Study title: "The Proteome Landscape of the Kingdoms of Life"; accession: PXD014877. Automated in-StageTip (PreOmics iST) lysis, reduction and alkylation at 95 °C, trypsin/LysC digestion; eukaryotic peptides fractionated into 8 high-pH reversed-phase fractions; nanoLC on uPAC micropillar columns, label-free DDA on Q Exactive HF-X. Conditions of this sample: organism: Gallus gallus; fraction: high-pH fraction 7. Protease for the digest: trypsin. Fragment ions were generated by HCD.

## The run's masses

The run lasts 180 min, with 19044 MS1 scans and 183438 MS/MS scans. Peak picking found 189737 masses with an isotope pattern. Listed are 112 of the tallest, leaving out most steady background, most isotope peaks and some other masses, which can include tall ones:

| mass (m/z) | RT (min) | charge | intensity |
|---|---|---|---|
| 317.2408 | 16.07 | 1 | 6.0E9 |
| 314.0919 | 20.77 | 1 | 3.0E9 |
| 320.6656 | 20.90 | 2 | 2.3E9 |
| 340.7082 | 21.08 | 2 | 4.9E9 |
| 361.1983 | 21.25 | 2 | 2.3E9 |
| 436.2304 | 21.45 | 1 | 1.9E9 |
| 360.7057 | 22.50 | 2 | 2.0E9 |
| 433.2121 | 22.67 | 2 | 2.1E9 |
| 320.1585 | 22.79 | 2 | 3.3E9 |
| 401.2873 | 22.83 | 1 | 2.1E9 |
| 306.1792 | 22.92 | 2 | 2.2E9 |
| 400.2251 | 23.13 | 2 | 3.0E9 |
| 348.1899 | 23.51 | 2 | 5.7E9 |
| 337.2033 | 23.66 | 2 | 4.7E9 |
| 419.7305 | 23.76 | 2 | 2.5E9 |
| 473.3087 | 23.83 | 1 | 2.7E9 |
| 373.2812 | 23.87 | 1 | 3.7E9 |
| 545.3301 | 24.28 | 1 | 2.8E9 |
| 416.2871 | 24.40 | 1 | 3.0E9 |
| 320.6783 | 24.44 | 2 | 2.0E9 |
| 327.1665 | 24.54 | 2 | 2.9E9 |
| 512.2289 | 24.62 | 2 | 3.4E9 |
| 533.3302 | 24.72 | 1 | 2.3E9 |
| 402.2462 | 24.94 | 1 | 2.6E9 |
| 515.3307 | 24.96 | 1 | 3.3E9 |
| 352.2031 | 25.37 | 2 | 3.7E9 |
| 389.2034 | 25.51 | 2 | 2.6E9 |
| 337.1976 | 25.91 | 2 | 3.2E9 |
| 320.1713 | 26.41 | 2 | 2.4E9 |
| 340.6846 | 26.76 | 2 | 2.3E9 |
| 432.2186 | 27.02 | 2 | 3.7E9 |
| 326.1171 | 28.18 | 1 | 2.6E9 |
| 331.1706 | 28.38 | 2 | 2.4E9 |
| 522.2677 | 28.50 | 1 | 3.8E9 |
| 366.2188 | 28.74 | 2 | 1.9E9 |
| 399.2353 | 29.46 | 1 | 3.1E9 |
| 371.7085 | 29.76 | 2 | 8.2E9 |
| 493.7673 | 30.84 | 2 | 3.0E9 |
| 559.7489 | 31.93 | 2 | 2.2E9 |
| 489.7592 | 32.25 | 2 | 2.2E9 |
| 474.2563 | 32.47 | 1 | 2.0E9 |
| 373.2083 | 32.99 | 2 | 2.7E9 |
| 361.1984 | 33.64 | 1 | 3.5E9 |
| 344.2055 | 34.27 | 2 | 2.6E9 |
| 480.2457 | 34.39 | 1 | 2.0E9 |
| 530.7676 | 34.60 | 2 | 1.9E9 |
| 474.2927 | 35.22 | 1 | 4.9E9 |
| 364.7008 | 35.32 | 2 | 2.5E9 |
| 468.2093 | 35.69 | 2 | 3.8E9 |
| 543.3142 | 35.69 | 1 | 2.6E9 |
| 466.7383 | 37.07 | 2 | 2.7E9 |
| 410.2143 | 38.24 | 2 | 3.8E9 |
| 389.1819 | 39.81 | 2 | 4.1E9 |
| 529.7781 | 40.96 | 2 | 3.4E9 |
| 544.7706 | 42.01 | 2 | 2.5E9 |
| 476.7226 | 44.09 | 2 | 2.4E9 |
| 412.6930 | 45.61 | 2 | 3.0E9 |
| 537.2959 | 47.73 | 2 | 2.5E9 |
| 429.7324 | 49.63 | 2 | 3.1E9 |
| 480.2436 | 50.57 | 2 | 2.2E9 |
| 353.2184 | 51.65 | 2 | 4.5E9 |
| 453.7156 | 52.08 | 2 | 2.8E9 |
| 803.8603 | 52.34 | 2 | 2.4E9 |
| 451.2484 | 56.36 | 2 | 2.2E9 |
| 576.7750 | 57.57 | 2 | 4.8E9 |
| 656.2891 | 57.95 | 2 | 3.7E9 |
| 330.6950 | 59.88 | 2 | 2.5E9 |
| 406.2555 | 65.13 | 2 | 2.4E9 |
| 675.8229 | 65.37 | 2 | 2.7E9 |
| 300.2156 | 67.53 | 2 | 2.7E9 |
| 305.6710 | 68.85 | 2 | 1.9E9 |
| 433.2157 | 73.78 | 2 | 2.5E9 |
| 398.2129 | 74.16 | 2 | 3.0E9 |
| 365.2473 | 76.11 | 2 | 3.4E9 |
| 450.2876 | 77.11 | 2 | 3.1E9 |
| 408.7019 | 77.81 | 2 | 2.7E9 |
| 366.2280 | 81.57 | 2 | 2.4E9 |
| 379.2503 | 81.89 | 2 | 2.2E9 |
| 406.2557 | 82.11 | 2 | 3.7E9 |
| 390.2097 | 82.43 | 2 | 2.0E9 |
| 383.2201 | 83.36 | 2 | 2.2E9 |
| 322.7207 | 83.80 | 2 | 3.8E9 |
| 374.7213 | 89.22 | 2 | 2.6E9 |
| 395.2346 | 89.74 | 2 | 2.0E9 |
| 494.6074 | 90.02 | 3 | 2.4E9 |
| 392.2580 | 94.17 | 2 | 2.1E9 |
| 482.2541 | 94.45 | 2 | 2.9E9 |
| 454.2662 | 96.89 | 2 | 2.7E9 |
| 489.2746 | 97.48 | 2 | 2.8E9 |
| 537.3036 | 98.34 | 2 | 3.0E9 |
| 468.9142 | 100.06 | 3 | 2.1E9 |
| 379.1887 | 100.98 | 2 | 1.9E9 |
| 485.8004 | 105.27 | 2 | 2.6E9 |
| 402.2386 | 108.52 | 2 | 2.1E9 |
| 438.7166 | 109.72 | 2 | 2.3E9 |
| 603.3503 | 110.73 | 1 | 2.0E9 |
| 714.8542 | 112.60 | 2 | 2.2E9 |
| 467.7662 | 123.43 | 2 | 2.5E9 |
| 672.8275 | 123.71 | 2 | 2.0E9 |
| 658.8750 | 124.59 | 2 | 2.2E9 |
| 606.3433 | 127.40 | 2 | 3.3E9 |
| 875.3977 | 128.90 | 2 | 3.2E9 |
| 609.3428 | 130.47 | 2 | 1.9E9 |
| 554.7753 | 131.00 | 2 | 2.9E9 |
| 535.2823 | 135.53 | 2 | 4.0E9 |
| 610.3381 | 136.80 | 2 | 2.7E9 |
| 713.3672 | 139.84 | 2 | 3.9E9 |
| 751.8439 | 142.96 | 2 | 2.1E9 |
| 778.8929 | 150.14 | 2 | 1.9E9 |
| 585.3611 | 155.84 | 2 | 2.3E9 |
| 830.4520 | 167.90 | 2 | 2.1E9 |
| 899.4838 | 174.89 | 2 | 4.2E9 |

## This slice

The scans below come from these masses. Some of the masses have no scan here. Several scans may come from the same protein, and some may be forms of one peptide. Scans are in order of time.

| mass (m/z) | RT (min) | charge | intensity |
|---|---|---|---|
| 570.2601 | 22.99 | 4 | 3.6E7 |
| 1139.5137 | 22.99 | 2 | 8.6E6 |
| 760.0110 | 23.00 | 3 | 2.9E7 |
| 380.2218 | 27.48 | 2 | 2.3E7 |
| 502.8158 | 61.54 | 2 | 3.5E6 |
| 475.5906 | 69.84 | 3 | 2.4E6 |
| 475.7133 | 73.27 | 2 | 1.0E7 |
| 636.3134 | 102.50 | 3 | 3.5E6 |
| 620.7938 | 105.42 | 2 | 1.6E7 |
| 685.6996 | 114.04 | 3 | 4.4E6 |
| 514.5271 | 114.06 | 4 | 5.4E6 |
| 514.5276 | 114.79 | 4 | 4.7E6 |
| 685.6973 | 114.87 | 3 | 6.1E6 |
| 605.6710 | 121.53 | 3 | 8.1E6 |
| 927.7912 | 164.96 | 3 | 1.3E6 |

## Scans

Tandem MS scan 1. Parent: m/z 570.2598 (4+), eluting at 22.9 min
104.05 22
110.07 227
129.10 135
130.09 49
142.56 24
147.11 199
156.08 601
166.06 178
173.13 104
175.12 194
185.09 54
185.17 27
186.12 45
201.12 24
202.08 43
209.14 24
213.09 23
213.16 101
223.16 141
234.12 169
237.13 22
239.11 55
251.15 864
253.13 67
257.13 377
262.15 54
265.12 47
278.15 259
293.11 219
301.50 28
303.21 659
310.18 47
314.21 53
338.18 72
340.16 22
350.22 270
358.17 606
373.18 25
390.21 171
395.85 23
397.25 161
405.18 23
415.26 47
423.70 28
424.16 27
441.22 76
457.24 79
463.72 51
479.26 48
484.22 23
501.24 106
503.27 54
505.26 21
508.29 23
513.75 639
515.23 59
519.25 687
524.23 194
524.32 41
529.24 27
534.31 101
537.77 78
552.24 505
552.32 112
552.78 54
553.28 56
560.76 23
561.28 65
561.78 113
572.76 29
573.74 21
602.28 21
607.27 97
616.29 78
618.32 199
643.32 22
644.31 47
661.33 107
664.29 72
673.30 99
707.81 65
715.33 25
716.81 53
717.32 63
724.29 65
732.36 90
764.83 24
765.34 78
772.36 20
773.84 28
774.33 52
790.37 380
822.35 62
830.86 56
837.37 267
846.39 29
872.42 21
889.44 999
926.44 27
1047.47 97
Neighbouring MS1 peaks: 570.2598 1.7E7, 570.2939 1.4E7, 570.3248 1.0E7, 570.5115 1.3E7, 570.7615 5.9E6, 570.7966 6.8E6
First choice: TVHQQDHSNPSNSNNVEQSR
Confidence: 99%
Annotated peaks: 519.25 y4 | 358.17 y6-NH3++ | 110.07 imm. H | 618.32 y5 | 175.12 y1 | 524.23 b9++ | 390.21 y3 | 501.24 y4-H2O | 173.13 a2 | 673.30 b12++ | 607.27 b11-H2O++ | 1047.47 b9 | 732.36 y6 | 616.29 b11++ | 664.29 b12-H2O++ | 338.18 b3 | 707.81 b13-H2O++ | 717.32 b13++ 13C | 822.35 b15-NH3++ | 515.23 b9-H2O++ | 830.86 b15++ | 262.15 y2 | 716.81 b13++ | 846.39 b7 | 572.76 b10++ | 423.70 b7++ | 773.84 b14++ | 715.33 y6-NH3 | 373.18 y3-NH3 | 764.83 b14-H2O++ | 201.12 b2

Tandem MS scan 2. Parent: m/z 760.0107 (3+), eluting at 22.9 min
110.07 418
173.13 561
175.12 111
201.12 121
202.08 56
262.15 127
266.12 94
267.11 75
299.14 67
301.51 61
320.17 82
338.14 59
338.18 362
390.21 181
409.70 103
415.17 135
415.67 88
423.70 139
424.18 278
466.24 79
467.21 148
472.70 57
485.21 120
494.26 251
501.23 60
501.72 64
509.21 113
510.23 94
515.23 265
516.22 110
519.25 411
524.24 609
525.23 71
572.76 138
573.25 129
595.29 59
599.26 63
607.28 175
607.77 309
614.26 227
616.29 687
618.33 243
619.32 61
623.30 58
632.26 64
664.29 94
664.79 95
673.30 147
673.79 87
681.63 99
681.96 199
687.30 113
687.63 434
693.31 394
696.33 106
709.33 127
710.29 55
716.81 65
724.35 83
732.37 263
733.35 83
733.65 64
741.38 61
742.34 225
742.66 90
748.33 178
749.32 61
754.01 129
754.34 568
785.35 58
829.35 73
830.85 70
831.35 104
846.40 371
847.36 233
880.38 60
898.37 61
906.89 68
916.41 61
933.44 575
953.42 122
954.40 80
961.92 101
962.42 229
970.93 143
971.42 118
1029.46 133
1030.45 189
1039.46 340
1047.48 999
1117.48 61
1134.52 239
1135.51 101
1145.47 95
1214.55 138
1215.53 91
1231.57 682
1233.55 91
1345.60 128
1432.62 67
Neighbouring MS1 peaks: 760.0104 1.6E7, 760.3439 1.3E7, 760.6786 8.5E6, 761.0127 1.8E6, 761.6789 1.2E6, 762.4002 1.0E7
The same neutral mass as scan 1, in a different charge state and at about the same time. The peaks in common include that scan's b13++, b15++, y1, y2, y3, y4, y5 and y6.
First choice: TVHQQDHSNPSNSNNVEQSR
Confidence: 99%
Annotated peaks: 1047.48 b9 | 616.29 b11++ | 1231.57 b11 | 524.24 b9++ | 933.44 y8 | 754.34 precursor-NH3+++ | 173.13 a2 | 110.07 imm. H | 519.25 y4 | 693.31 y18+++ | 846.40 b7 | 338.18 b3 | 1039.46 y18++ | 607.77 b11-NH3++ | 515.23 b9-H2O++ | 732.37 y6 | 618.33 y5 | 1134.52 y10 | 962.42 y17-NH3++ | 614.26 PSNSNN internal | 1030.45 b9-NH3 | 390.21 y3 | 607.28 b11-H2O++ | 467.21 b8++ | 673.30 b12++ | 970.93 y17++ | 423.70 b7++ | 1214.55 y11-NH3 | 572.76 b10++ | 1029.46 b9-H2O | 754.01 precursor-H2O+++ | 1345.60 b12 | 262.15 y2 | 709.33 b6 | 201.12 b2 | 509.21 HQQD internal | 175.12 y1 | 831.35 b15++ 13C | 961.92 y17-H2O++ | 664.79 b12-NH3++ | 664.29 b12-H2O++ | 266.12 HQ internal | 320.17 b3-H2O | 466.24 b4 | 829.35 b7-NH3 | 830.85 b15++ | 906.89 y16++ | 299.14 SNP internal | 1432.62 b13 | 716.81 b13++ | 898.37 y16-NH3++ | 1117.48 y10-NH3 | 916.41 y8-NH3 | 880.38 b16++ | 785.35 y14++ | 202.08 SN internal

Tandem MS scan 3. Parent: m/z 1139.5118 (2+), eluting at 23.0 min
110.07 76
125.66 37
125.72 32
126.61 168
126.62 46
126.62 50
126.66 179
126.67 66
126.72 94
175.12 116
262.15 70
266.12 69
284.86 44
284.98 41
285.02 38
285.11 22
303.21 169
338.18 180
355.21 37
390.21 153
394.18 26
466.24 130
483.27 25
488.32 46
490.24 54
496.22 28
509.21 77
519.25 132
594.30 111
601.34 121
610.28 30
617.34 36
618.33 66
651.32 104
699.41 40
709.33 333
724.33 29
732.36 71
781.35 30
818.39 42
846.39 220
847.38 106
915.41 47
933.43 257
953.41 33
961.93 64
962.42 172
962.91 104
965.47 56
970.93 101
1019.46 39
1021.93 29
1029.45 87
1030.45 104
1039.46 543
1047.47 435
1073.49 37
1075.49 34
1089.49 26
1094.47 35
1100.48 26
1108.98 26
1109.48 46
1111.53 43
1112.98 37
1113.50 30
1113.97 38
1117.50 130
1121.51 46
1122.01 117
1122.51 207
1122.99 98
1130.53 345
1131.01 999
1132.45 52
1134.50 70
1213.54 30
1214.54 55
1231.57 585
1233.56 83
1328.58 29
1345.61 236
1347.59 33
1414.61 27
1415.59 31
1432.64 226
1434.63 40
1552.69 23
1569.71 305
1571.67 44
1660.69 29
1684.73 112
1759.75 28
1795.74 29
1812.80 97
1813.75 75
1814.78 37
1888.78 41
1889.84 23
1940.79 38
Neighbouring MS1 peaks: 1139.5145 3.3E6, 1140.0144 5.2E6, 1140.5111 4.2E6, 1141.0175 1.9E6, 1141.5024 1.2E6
The same neutral mass as scan 1, in a different charge state and at about the same time. Shared peaks include that scan's b7, b9, y1, y2, y3, y4, y5 and y6.
First choice: TVHQQDHSNPSNSNNVEQSR
Confidence: 99%
Annotated peaks: 1131.01 precursor-NH3++ | 1231.57 b11 | 1039.46 y18++ | 1047.47 b9 | 1130.53 precursor-H2O++ | 709.33 b6 | 1569.71 y14 | 933.43 b8 | 1345.61 b12 | 1432.64 b13 | 846.39 b7 | 338.18 b3 | 962.42 y17-NH3++ | 390.21 y3 | 519.25 y4 | 1117.50 y10-NH3 | 466.24 b4 | 175.12 y1 | 1684.73 y15 | 594.30 b5 | 1030.45 y9-NH3 | 970.93 y17++ | 1812.80 y16 | 1029.45 b9-H2O | 509.21 HQQD internal | 110.07 imm. H | 732.36 y6 | 1134.50 y10 | 262.15 y2 | 266.12 HQ internal | 618.33 y5 | 961.93 y17-H2O++ | 1214.54 b11-NH3 | 915.41 b8-H2O | 818.39 a7 | 1415.59 b13-NH3 | 1213.54 b11-H2O | 1795.74 y16-NH3 | 1660.69 b15 | 1328.58 b12-NH3 | 1759.75 b16 | 1414.61 b13-H2O | 394.18 HQQ internal | 1552.69 y14-NH3

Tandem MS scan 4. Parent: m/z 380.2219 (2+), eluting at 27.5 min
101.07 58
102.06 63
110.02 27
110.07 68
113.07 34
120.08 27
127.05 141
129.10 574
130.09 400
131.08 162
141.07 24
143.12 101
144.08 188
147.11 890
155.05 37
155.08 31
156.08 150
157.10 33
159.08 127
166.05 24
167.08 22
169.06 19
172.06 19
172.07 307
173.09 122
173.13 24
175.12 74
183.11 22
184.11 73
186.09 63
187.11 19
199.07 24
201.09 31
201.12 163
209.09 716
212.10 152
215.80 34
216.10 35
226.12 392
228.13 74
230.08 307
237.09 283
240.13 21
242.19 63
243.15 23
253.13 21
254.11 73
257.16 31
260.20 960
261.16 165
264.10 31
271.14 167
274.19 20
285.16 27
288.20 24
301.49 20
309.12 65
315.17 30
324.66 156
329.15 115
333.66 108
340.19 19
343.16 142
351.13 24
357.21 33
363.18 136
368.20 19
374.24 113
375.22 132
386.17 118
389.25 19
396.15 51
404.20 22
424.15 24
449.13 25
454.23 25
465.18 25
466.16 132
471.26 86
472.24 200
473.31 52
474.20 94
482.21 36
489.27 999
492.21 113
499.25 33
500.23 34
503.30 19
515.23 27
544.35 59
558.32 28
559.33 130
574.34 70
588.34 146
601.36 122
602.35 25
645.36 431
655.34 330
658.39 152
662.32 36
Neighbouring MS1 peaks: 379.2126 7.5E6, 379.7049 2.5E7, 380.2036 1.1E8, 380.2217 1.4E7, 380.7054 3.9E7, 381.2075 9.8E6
First choice: TGGAVLNK
Confidence: 98%
Annotated peaks: 147.11 y1 | 129.10 y1-H2O | 130.09 y1-NH3 | 261.16 y2 | 131.08 a2 | 658.39 y7 | 159.08 b2 | 601.36 y6 | 374.24 y3 | 544.35 y5 | 473.31 y4 | 216.10 b3 | 357.21 y3-NH3 | 141.07 b2-H2O | 243.15 y2-H2O | 368.20 b5-H2O

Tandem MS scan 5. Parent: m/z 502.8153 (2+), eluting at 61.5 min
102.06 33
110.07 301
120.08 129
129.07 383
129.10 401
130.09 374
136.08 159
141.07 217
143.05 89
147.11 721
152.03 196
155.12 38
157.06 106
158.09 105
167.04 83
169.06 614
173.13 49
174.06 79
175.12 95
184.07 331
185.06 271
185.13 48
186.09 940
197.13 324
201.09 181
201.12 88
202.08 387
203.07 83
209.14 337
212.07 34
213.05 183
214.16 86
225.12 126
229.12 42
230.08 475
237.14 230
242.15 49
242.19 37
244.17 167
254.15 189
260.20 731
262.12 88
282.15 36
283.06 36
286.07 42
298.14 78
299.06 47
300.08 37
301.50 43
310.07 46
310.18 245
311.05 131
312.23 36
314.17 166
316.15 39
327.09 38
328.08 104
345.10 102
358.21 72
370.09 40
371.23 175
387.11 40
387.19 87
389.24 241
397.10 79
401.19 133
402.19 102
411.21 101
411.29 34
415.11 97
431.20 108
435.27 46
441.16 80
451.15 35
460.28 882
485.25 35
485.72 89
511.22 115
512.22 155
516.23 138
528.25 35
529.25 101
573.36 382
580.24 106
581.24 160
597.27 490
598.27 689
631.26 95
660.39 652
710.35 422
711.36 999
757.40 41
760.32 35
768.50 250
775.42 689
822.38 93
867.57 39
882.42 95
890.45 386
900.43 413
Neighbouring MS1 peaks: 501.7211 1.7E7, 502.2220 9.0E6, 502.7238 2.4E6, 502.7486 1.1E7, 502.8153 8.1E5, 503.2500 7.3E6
First choice: HVVVIVNPK
Confidence: 65%
Annotated peaks: 147.11 y1 | 129.10 y1-H2O | 130.09 y1-NH3 | 209.14 a2 | 110.07 imm. H | 768.50 y7 | 237.14 b2 | 244.17 y2 | 358.21 y3 | 435.27 b4 | 867.57 y8

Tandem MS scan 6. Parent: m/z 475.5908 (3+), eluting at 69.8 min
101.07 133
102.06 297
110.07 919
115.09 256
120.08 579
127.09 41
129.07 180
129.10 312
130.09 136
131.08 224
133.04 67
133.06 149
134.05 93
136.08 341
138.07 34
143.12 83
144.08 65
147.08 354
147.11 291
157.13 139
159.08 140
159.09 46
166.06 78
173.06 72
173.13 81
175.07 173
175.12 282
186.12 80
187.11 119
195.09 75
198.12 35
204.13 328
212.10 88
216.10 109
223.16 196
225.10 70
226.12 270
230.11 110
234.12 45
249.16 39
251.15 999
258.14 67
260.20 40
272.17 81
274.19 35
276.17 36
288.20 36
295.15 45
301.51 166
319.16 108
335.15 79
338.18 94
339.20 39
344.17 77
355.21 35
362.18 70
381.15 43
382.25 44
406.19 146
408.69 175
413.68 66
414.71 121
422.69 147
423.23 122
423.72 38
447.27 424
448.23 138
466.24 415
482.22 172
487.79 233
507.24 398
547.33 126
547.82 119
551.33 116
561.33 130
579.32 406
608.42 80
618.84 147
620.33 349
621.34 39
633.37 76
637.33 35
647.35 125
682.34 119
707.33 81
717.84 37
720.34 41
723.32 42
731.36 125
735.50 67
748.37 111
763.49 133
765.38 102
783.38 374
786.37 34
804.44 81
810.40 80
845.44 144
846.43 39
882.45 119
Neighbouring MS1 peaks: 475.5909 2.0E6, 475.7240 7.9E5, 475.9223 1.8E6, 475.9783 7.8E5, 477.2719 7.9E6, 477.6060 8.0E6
First choice: IHSQIPQITSDGK picked at isotope +1
Confidence: 99%
Annotated peaks: 251.15 b2 | 110.07 imm. H | 466.24 b4 | 579.32 b5 | 507.24 y5 | 620.33 y6 | 204.13 y2 | 129.10 y1-H2O | 147.11 y1 | 223.16 a2 | 406.19 y4 | 845.44 y8 | 448.23 b4-H2O | 130.09 y1-NH3 | 101.07 imm. Q | 731.36 y7-NH3 | 423.23 y8++ | 414.71 y8-NH3++ | 187.11 y2-NH3 | 551.33 a5 | 748.37 y7 | 319.16 y3 | 338.18 b3 | 804.44 b7 | 186.12 y2-H2O | 195.09 y4-NH3++

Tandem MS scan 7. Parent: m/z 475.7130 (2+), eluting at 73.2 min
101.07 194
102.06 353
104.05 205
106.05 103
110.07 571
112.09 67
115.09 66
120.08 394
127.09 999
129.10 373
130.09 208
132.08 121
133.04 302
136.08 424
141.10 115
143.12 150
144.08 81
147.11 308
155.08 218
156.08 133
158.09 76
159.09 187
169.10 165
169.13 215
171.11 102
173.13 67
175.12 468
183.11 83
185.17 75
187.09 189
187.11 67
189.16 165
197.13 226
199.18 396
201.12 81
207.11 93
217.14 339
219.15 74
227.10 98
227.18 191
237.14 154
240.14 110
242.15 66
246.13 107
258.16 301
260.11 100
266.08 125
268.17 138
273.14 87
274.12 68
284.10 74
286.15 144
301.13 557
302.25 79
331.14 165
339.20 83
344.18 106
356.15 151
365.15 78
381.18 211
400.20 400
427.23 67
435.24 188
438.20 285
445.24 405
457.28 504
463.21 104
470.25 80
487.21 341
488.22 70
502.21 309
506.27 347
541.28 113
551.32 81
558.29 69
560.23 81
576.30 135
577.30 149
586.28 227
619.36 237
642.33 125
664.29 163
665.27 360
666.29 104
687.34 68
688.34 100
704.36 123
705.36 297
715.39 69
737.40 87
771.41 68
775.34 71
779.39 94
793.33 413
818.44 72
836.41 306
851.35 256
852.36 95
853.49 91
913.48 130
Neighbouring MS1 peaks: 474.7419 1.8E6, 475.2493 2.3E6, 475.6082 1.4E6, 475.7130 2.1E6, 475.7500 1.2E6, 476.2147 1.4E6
First choice: VWYHVC(+57.02)S
Confidence: 85%
Annotated peaks: 110.07 imm. H | 136.08 imm. Y | 665.27 y5 | 502.21 y4 | 133.04 imm. C(cam) | 258.16 a2 | 851.35 y6 | 586.28 b4 | 159.09 imm. W | 286.15 b2 | 266.08 y2 | 106.05 y1 | 365.15 y3 | 558.29 a4

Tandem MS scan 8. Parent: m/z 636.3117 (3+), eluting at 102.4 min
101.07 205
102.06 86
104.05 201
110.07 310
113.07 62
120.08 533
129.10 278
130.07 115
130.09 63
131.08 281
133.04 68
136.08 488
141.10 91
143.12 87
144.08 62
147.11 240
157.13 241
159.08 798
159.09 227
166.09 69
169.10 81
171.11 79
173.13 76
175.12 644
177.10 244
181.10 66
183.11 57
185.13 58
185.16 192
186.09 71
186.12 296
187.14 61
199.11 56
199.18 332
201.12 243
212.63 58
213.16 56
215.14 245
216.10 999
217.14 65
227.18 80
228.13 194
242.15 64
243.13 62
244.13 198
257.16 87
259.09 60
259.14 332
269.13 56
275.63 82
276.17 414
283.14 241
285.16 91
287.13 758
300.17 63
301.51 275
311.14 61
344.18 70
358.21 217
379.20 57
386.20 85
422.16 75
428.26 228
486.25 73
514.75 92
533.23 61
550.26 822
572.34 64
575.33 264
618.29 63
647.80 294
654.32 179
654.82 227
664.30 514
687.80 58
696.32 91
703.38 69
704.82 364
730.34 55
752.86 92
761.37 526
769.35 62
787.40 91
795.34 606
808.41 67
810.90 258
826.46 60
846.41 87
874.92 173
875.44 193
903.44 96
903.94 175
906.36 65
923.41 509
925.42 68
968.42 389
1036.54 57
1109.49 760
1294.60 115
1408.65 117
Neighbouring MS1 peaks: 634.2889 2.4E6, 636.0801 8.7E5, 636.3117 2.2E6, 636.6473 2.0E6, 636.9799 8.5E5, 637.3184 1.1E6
Compared with scan 4, this peptide measures about 1147.48 Da heavier. Recurring here: scan 4's b2 and b3. Shifted by that mass: scan 4's y1 to 1294.60 (y9 here), y2 to 1408.65 (y10 here).
First choice: TGGAVLNK(+57.02)WQMNPYDR
Confidence: 90%
Annotated peaks: 216.10 b3 | 550.26 y4 | 159.08 b2 | 1109.49 y8 | 287.13 b4 | 175.12 y1 | 795.34 y6 | 761.37 y11++ | 664.30 y5 | 923.41 y7 | 136.08 imm. Y | 704.82 y10++ | 259.14 a4 | 647.80 y9++ | 131.08 a2 | 810.90 y12++ | 159.09 imm. W | 358.21 a5 | 101.07 imm. Q | 104.05 imm. M | 228.13 LN internal | 185.16 VL-CO internal | 903.94 y15++ 13C | 874.92 y14++ | 1408.65 y10 | 1294.60 y9 | 903.44 y15++ | 752.86 y11-NH3++ | 285.16 GGAV internal | 696.32 y10-NH3++ | 143.12 AV-CO internal | 846.41 y13++ | 386.20 b5 | 275.63 y4++ | 171.11 AV internal | 486.25 NK(+57.02)W internal | 186.09 GGA internal | 300.17 NK(+57.02) internal | 213.16 VL internal | 269.13 b4-H2O

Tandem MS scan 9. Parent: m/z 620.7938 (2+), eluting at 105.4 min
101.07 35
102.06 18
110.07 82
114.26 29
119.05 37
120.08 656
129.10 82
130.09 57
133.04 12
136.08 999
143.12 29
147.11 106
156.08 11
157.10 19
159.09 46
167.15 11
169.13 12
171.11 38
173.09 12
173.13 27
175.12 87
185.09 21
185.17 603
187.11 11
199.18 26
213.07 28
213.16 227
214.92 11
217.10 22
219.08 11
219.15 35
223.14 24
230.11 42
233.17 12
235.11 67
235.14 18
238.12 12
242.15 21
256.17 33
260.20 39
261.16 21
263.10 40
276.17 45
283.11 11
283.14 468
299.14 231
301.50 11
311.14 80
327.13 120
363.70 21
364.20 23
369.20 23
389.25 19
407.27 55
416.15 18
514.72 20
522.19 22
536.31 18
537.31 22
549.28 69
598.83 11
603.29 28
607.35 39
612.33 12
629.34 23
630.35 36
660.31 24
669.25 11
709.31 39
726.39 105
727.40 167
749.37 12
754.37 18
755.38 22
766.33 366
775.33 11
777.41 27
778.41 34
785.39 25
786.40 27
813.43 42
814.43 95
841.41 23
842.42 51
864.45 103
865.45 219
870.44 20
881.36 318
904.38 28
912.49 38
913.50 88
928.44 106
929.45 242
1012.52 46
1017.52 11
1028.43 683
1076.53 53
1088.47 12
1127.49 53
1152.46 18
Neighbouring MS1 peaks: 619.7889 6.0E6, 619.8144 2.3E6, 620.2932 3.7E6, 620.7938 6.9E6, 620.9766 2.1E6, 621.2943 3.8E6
First choice: LVFDGC(+57.02)C(+57.02)LTR
Confidence: 99%
Annotated peaks: 1028.43 y8 | 120.08 imm. F | 185.17 a2 | 766.33 y6 | 881.36 y7 | 213.16 b2 | 175.12 y1 | 549.28 y4 | 1127.49 y9 | 276.17 y2 | 709.31 y5 | 514.72 y8++ | 389.25 y3 | 133.04 imm. C(cam)

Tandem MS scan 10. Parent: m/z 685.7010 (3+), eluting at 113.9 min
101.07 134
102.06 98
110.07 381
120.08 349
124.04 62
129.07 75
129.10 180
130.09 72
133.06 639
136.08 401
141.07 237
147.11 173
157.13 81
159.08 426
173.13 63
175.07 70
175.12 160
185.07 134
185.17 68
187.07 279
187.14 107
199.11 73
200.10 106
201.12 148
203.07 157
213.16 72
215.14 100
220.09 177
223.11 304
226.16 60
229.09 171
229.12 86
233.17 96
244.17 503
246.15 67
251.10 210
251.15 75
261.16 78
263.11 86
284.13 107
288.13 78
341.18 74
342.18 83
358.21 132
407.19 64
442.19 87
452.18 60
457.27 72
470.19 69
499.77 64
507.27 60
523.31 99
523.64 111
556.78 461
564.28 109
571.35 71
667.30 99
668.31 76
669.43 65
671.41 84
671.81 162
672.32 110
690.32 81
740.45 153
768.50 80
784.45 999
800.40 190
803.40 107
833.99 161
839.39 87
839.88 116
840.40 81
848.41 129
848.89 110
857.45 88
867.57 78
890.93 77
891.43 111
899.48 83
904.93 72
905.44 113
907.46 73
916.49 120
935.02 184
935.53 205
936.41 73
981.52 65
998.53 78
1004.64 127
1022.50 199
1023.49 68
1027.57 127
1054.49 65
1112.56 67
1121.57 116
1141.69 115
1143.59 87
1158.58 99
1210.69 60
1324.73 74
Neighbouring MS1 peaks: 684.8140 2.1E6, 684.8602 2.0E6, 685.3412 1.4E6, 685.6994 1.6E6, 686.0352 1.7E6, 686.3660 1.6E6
First choice: GEDSVPETVHHVVVIVNPK
Confidence: 99%
Annotated peaks: 784.45 y14++ | 244.17 y2 | 159.08 a2 | 110.07 imm. H | 187.07 b2 | 935.02 y17++ | 129.10 y1-H2O | 147.11 y1 | 833.99 y15++ | 358.21 y3 | 1141.69 y10 | 564.28 PETVH internal | 102.06 imm. E | 671.41 y12++ | 768.50 y7 | 867.57 y8 | 341.18 y3-NH3 | 457.27 y4 | 130.09 y1-NH3 | 571.35 y10++ | 470.19 b5-H2O | 669.43 y6 | 226.16 y2-H2O

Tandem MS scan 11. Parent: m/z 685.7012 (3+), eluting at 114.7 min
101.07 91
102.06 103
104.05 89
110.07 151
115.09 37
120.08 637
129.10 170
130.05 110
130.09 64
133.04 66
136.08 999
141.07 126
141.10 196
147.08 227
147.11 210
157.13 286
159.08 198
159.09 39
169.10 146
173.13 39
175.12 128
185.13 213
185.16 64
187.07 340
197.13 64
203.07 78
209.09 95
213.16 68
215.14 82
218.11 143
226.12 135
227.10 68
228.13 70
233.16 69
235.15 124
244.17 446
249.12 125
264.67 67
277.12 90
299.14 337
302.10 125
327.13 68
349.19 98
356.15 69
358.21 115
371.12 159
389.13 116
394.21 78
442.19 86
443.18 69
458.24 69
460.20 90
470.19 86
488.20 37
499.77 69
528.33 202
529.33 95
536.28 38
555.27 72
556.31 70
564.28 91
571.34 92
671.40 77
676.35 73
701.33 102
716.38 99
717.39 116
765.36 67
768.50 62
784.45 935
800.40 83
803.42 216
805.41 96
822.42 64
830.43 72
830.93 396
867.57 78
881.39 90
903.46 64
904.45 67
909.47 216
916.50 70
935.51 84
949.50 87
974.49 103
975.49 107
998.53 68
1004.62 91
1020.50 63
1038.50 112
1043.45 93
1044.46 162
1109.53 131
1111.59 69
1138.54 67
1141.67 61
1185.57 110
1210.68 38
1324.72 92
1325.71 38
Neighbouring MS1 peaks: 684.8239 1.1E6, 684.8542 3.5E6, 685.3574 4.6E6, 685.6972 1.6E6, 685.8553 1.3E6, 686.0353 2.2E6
The same precursor as scan 10. Recurring here: scan 10's y2, y3, y7, y8, y10, y10++, y12++ and y14++.
First choice: GEDSVPETVHHVVVIVNPK
Confidence: 99%
Annotated peaks: 784.45 y14++ | 244.17 y2 | 187.07 b2 | 147.11 y1 | 159.08 a2 | 129.10 y1-H2O | 371.12 b4-H2O | 110.07 imm. H | 302.10 b3 | 389.13 b4 | 358.21 y3 | 102.06 imm. E | 701.33 PETVHH internal | 571.34 y10++ | 564.28 PETVH internal | 1004.62 y9 | 460.20 a5 | 470.19 b5-H2O | 867.57 y8 | 671.40 y12++ | 130.09 y1-NH3 | 768.50 y7 | 1141.67 y10 | 488.20 b5

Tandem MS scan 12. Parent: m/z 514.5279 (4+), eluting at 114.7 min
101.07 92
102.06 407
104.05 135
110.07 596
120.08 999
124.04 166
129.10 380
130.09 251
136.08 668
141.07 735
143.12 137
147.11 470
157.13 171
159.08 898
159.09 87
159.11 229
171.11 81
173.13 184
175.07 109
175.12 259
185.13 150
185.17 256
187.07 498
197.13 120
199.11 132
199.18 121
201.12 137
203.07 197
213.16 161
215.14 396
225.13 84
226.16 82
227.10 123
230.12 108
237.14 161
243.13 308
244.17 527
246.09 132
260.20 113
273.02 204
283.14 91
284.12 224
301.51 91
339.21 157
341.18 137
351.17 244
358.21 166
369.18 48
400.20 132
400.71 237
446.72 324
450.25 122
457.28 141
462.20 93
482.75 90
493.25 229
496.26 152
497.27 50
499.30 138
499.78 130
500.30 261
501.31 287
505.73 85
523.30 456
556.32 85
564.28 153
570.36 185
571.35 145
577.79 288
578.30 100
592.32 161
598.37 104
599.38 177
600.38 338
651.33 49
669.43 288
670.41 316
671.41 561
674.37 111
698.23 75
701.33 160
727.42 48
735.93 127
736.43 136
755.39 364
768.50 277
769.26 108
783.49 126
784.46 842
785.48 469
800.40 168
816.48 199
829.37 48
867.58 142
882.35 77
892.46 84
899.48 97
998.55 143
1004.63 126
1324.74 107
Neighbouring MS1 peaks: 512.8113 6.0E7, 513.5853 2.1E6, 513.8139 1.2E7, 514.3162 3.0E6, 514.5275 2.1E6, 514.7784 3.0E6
The same neutral mass as scan 11, at another charge and at about the same time. Shared peaks include that scan's y2, y3, y7, y8, y9, y10++, y12++ and y14++.
First choice: GEDSVPETVHHVVVIVNPK
Confidence: 99%
Annotated peaks: 159.08 a2 | 784.46 y14++ | 110.07 imm. H | 671.41 y12++ | 244.17 y2 | 187.07 b2 | 147.11 y1 | 523.30 y14+++ | 102.06 imm. E | 129.10 y1-H2O | 669.43 y6 | 768.50 y7 | 130.09 y1-NH3 | 570.36 y5 | 358.21 y3 | 571.35 y10++ | 867.58 y8 | 457.28 y4 | 341.18 y3-NH3 | 736.43 y13++ 13C | 735.93 y13++ | 1004.63 y9 | 556.32 y15+++ | 226.16 y2-H2O | 727.42 y13-NH3++

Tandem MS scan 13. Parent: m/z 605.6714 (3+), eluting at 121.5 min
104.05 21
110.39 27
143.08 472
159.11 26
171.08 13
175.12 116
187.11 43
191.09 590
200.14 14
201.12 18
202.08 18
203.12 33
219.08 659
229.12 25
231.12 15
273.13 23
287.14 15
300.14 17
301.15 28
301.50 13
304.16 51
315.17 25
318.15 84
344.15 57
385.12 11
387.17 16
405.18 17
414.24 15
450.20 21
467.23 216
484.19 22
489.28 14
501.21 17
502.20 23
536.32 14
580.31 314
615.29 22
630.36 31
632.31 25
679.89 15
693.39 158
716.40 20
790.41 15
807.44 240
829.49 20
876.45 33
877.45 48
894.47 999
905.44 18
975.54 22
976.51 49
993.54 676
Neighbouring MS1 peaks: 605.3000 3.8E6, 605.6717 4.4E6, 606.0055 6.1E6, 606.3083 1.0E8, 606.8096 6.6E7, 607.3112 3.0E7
First choice: LDDLVSTGK(+57.02)LNLSQVR
Confidence: 40%
Annotated peaks: 175.12 y1 | 344.15 b3 | 630.36 y11++ | 229.12 b2 | 716.40 y6 | 829.49 y7 | 201.12 a2 | 679.89 y12++ | 489.28 y4 | 536.32 y9++

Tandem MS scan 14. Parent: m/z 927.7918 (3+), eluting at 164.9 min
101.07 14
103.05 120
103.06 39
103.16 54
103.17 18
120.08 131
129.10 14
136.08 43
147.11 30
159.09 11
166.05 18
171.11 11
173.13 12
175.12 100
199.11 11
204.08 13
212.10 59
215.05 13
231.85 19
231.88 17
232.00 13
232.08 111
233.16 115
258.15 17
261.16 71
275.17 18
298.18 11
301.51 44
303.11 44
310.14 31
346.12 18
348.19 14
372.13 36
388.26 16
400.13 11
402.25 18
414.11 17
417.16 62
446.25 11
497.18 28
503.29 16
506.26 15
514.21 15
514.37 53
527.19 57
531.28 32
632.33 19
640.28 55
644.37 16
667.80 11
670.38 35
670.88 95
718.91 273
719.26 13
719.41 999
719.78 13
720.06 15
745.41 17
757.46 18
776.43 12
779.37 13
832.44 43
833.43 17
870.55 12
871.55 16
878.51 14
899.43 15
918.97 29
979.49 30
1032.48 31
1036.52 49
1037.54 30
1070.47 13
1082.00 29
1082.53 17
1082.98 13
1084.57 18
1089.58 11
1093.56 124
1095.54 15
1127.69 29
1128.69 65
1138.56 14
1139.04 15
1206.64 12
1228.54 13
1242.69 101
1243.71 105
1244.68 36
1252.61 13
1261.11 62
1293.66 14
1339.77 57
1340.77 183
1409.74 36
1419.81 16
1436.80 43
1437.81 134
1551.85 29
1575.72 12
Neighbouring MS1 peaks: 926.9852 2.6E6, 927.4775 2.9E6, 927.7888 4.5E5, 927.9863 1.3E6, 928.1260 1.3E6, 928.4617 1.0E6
First choice: LFSSALVSSHTDNESLGGFSIEDIQK
Confidence: 99%
Annotated peaks: 120.08 imm. F | 1093.56 y10 | 233.16 a2 | 261.16 b2 | 1261.11 y24++ | 1036.52 y9 | 832.44 y7 | 1032.48 y19++ | 147.11 y1 | 1082.00 y20++ | 632.33 y5 | 275.17 y2 | 745.41 y6 | 258.15 y2-NH3 | 503.29 y4 | 388.26 y3 | 506.26 b5 | 1293.66 y12 | 129.10 y1-H2O | 101.07 imm. Q | 348.19 b3 | 1138.56 y21++ | 1252.61 y24-NH3++ | 779.37 b15-H2O++ | 1206.64 y11 | 1575.72 b15

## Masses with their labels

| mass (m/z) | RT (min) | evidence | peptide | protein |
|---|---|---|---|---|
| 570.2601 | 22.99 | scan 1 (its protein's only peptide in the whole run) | TVHQQDHSNPSNSNNVEQSR | UBXN4 (rests on one peptide) |
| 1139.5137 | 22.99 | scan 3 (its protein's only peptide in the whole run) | TVHQQDHSNPSNSNNVEQSR | UBXN4 (rests on one peptide) |
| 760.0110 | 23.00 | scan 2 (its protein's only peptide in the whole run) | TVHQQDHSNPSNSNNVEQSR | UBXN4 (rests on one peptide) |
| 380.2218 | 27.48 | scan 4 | TGGAVLNK | DDX1 |
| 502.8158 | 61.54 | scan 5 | HVVVIVNPK (uncertain) | DDX1, if the peptide is right |
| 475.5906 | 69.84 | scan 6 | IHSQIPQITSDGK picked at isotope +1 | DDX1 |
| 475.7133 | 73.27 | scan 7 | VWYHVC(+57.02)S | DDX1 |
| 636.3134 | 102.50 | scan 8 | TGGAVLNK(+57.02)WQMNPYDR | DDX1 |
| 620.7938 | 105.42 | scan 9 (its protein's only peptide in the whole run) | LVFDGC(+57.02)C(+57.02)LTR | METTL7A (rests on one peptide) |
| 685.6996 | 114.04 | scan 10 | GEDSVPETVHHVVVIVNPK | DDX1 |
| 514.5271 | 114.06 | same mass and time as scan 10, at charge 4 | GEDSVPETVHHVVVIVNPK | DDX1 |
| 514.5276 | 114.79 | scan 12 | GEDSVPETVHHVVVIVNPK | DDX1 |
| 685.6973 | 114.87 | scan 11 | GEDSVPETVHHVVVIVNPK | DDX1 |
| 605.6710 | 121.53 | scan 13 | LDDLVSTGK(+57.02)LNLSQVR (only a guess) | DDX1, if the peptide is right |
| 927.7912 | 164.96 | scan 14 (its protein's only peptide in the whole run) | LFSSALVSSHTDNESLGGFSIEDIQK | PHF6 (rests on one peptide) |

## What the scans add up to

- Scans 4, 6, 7, 8, 10, 11 and 12: 5 peptides of ATP-dependent RNA helicase DDX1 (DDX1, Q90WU3). These scans cover residues 83-98, 387-399, 433-451 and 626-632 of its 740 residues. Scans 5 and 13 may belong here too.